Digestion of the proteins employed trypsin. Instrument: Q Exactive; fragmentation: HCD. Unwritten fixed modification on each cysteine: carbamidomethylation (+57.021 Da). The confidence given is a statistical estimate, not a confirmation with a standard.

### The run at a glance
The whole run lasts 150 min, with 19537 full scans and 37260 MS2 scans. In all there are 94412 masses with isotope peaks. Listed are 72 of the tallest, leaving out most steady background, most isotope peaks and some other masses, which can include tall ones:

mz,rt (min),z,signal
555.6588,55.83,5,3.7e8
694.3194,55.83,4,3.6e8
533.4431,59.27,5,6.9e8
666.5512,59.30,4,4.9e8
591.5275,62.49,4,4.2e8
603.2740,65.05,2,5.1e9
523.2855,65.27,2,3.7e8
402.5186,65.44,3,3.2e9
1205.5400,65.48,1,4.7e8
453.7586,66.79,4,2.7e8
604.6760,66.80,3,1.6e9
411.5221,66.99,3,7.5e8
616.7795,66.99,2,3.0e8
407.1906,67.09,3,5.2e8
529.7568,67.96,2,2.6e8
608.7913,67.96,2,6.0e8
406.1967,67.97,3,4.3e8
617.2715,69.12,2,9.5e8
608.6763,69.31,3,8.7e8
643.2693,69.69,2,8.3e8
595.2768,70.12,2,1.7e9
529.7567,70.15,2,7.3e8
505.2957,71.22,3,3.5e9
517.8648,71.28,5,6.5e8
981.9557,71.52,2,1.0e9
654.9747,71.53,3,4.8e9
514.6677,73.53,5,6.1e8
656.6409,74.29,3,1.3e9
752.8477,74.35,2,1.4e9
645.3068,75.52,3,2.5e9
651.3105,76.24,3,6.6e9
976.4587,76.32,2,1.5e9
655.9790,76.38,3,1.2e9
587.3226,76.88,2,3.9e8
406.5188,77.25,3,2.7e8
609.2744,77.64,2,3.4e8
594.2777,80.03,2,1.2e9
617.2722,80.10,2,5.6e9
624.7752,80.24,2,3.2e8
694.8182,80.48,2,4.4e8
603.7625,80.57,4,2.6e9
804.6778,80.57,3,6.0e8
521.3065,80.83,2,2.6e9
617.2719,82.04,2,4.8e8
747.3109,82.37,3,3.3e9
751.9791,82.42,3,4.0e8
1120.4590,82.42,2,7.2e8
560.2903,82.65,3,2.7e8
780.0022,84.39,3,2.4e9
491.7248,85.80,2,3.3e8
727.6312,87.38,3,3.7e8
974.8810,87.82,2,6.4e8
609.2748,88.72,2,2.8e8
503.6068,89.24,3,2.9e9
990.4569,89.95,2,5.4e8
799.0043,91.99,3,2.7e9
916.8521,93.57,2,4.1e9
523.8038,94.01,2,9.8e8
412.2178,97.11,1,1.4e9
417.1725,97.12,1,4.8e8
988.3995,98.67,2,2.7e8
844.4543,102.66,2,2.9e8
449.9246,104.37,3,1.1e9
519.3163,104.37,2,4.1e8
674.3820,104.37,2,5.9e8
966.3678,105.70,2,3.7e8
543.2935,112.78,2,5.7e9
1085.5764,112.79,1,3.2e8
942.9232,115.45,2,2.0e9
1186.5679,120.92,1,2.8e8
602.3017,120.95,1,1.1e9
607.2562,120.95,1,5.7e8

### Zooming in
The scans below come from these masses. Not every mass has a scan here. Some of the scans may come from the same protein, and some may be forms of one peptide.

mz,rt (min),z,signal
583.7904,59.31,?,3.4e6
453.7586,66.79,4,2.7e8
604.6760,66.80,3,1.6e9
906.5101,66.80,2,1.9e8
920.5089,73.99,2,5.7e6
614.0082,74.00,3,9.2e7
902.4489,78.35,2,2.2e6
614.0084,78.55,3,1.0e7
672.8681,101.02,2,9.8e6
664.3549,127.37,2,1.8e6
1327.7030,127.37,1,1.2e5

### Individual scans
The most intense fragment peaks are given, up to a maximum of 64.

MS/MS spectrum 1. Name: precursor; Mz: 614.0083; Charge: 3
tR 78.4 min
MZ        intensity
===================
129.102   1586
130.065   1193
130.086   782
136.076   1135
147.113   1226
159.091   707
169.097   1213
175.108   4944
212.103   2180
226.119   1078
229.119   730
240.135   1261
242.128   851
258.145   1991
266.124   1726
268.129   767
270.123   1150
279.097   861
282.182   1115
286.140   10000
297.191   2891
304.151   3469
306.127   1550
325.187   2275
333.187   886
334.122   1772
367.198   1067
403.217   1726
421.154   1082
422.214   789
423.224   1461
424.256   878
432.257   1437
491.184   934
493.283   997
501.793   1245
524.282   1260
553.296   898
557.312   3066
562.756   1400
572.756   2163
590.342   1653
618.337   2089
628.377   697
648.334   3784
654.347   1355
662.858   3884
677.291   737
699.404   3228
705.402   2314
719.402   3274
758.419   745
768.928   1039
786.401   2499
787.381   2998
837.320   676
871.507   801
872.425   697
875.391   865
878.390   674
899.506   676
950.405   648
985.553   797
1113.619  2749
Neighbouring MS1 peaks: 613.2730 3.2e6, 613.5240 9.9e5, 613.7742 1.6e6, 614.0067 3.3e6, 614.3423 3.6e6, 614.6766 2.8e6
Assignment: no confident match

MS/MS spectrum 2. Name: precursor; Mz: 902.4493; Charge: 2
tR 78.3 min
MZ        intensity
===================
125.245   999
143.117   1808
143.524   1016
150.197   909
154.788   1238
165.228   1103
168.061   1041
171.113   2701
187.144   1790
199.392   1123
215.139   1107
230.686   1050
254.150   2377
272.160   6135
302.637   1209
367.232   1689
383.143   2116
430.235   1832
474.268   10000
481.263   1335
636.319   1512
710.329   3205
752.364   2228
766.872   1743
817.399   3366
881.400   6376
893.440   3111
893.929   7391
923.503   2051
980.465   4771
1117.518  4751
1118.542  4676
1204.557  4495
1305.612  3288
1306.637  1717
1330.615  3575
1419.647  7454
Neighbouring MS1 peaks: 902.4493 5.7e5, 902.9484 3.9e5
Assignment: GITINTSHVEYDTPSR[+14.0157]
Match confidence: 0.80
Close rivals: other (confidence 0.20)
Explained peaks: [(474.268, "y4"), (752.364, "y6"), (881.400, "y7"), (980.465, "y8"), (1117.518, "y9"), (1204.557, "y10"), (1305.612, "y11"), (1419.647, "y12"), (710.329, "y12²⁺"), (766.872, "y13²⁺"), (817.399, "y14²⁺"), (171.113, "b2"), (272.160, "b3"), (923.503, "b9"), (1330.615, "b12"), (254.150, "b3-H2O"), (367.232, "b4-H2O"), (143.117, "a2"), (893.440, "p-H2O²⁺"), (893.929, "p-NH3²⁺"), (187.144, "internal IT-CO"), (215.139, "internal IT")]

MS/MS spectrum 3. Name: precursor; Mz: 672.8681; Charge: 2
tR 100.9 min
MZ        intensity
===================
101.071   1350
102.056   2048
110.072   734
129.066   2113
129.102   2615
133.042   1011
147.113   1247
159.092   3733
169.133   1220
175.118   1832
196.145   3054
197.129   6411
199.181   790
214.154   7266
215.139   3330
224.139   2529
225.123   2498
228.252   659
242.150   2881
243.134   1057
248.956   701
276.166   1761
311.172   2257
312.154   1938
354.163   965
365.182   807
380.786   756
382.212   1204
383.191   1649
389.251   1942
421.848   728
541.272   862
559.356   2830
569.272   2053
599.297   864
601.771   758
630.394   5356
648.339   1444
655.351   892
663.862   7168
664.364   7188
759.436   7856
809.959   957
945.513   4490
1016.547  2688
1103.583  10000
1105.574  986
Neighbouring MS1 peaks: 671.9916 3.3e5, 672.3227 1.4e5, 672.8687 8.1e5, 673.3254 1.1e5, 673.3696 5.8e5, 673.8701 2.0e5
Assignment: QLSAWEAGILTR
Match confidence: 0.99
Explained peaks: [(175.118, "y1"), (276.166, "y2"), (389.251, "y3"), (559.356, "y5"), (630.394, "y6"), (759.436, "y7"), (945.513, "y8"), (1016.547, "y9"), (1103.583, "y10"), (242.150, "b2"), (224.139, "b2-H2O"), (225.123, "b2-NH3"), (311.172, "b3-H2O"), (312.154, "b3-NH3"), (382.212, "b4-H2O"), (383.191, "b4-NH3"), (569.272, "b5-NH3"), (101.071, "a1"), (214.154, "a2"), (663.862, "p-H2O²⁺"), (129.066, "internal AG"), (197.129, "internal LT-H2O"), (215.139, "internal LT"), (102.056, "imm(E)"), (159.092, "imm(W)"), (664.364, "p-H2O²⁺ iso1")]

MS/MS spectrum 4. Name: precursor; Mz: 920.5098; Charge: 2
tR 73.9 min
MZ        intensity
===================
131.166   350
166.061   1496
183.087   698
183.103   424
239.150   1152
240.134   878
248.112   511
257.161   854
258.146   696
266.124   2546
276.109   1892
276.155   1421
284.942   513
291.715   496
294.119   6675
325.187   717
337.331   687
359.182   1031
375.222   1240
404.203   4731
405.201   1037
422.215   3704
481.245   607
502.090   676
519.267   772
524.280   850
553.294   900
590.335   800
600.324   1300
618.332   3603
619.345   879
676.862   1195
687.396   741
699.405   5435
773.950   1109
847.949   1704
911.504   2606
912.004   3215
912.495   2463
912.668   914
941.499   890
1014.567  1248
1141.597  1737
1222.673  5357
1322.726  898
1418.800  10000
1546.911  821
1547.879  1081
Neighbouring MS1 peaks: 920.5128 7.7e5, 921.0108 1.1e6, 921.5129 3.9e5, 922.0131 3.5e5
Assignment: [+27.9949]-HQKPVPALNQPGGIVEK
Match confidence: 0.90
Explained peaks: [(276.155, "y2"), (375.222, "y3"), (699.405, "y7"), (941.499, "y9"), (1222.673, "y12"), (1418.800, "y14"), (1546.911, "y15"), (773.950, "y15²⁺"), (166.061, "b1"), (294.119, "b2"), (422.215, "b3"), (519.267, "b4"), (618.332, "b5"), (1141.597, "b10"), (676.862, "b13²⁺"), (258.146, "y2-H2O"), (276.109, "b2-H2O"), (404.203, "b3-H2O"), (600.324, "b5-H2O"), (266.124, "a2"), (911.504, "p-H2O²⁺"), (912.004, "p-NH3²⁺"), (257.161, "internal QK"), (325.187, "internal PGGI"), (524.280, "internal PALNQ"), (553.294, "internal PGGIVE")]

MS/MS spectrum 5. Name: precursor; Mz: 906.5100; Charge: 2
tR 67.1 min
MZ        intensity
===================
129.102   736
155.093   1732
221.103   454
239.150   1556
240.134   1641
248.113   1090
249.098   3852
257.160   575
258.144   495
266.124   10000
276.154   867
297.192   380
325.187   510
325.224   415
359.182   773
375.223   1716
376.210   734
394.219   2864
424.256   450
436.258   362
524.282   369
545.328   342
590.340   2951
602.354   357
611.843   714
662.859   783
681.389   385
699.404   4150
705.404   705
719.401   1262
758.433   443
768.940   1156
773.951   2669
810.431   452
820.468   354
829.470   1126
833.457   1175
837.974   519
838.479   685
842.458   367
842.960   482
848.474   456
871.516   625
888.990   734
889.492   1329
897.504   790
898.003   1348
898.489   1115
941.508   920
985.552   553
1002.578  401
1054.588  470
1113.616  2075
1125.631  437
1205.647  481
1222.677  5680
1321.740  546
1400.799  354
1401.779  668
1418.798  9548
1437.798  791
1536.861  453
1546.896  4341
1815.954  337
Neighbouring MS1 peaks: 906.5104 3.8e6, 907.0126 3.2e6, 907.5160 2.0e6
Against scan 4, this peptide measures about 28.00 Da lighter. Recurring here: that scan's y2, y3, y7, y9, y12, y14, y15 and y15²⁺. Shifted by that mass, divided by the ion's charge: that scan's b2 to 266.124, b3 to 394.219, b5 to 590.340, b10 to 1113.616, b13²⁺ to 662.859.
Assignment: HQKPVPALNQPGGIVEK
Match confidence: 0.99
Explained peaks: [(276.154, "y2"), (375.223, "y3"), (545.328, "y5"), (602.354, "y6"), (699.404, "y7"), (941.508, "y9"), (1054.588, "y10"), (1125.631, "y11"), (1222.677, "y12"), (611.843, "y12²⁺"), (1321.740, "y13"), (1418.798, "y14"), (1546.896, "y15"), (773.951, "y15²⁺"), (837.974, "y16²⁺"), (266.124, "b2"), (394.219, "b3"), (590.340, "b5"), (758.433, "b7"), (871.516, "b8"), (436.258, "b8²⁺"), (985.552, "b9"), (1113.616, "b10"), (662.859, "b13²⁺"), (1437.798, "b14"), (719.401, "b14²⁺"), (1536.861, "b15"), (768.940, "b15²⁺"), (833.457, "b16²⁺"), (129.102, "y1-H2O"), (258.144, "y2-H2O"), (681.389, "y7-H2O"), (810.431, "y8-NH3"), (1205.647, "y12-NH3"), (1400.799, "y14-H2O"), (1401.779, "y14-NH3"), (829.470, "y16-NH3²⁺"), (248.113, "b2-H2O"), (249.098, "b2-NH3"), (376.210, "b3-H2O"), (897.504, "p-H2O²⁺"), (898.003, "p-NH3²⁺"), (257.160, "internal QK"), (325.187, "internal PGGI"), (325.224, "internal KPV"), (424.256, "internal PGGIV"), (524.282, "internal PALNQ"), (838.479, "y16²⁺ iso1")]

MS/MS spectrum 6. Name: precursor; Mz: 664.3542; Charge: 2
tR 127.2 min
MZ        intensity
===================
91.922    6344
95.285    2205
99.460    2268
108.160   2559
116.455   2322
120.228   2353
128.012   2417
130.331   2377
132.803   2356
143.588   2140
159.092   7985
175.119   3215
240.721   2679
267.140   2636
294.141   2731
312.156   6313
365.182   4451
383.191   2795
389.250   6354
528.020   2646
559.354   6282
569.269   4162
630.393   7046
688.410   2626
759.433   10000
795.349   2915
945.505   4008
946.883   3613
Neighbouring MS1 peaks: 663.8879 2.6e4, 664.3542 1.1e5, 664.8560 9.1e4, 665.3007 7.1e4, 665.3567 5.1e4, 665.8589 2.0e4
Compared with scan 3, the neutral mass is about 17.03 Da lighter. Recurring here: scan 3's y1, y3, y5, y6, y7 and y8.
Assignment: [-17.0265]-QLSAWEAGILTR
Match confidence: 0.99
Explained peaks: [(175.119, "y1"), (389.250, "y3"), (559.354, "y5"), (630.393, "y6"), (759.433, "y7"), (945.505, "y8"), (312.156, "b3"), (383.191, "b4"), (569.269, "b5"), (294.141, "b3-H2O"), (365.182, "b4-H2O"), (159.092, "imm(W)")]

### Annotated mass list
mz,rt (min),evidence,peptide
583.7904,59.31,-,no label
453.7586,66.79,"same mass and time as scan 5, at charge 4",HQKPVPALNQPGGIVEK
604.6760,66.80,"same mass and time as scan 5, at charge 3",HQKPVPALNQPGGIVEK
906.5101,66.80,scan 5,HQKPVPALNQPGGIVEK
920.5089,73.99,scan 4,[+27.9949]-HQKPVPALNQPGGIVEK
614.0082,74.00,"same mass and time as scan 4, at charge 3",[+27.9949]-HQKPVPALNQPGGIVEK
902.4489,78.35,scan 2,GITINTSHVEYDTPSR[+14.0157] (uncertain)
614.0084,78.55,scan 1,no label
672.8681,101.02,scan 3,QLSAWEAGILTR
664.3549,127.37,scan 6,[-17.0265]-QLSAWEAGILTR
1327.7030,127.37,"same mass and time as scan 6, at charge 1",[-17.0265]-QLSAWEAGILTR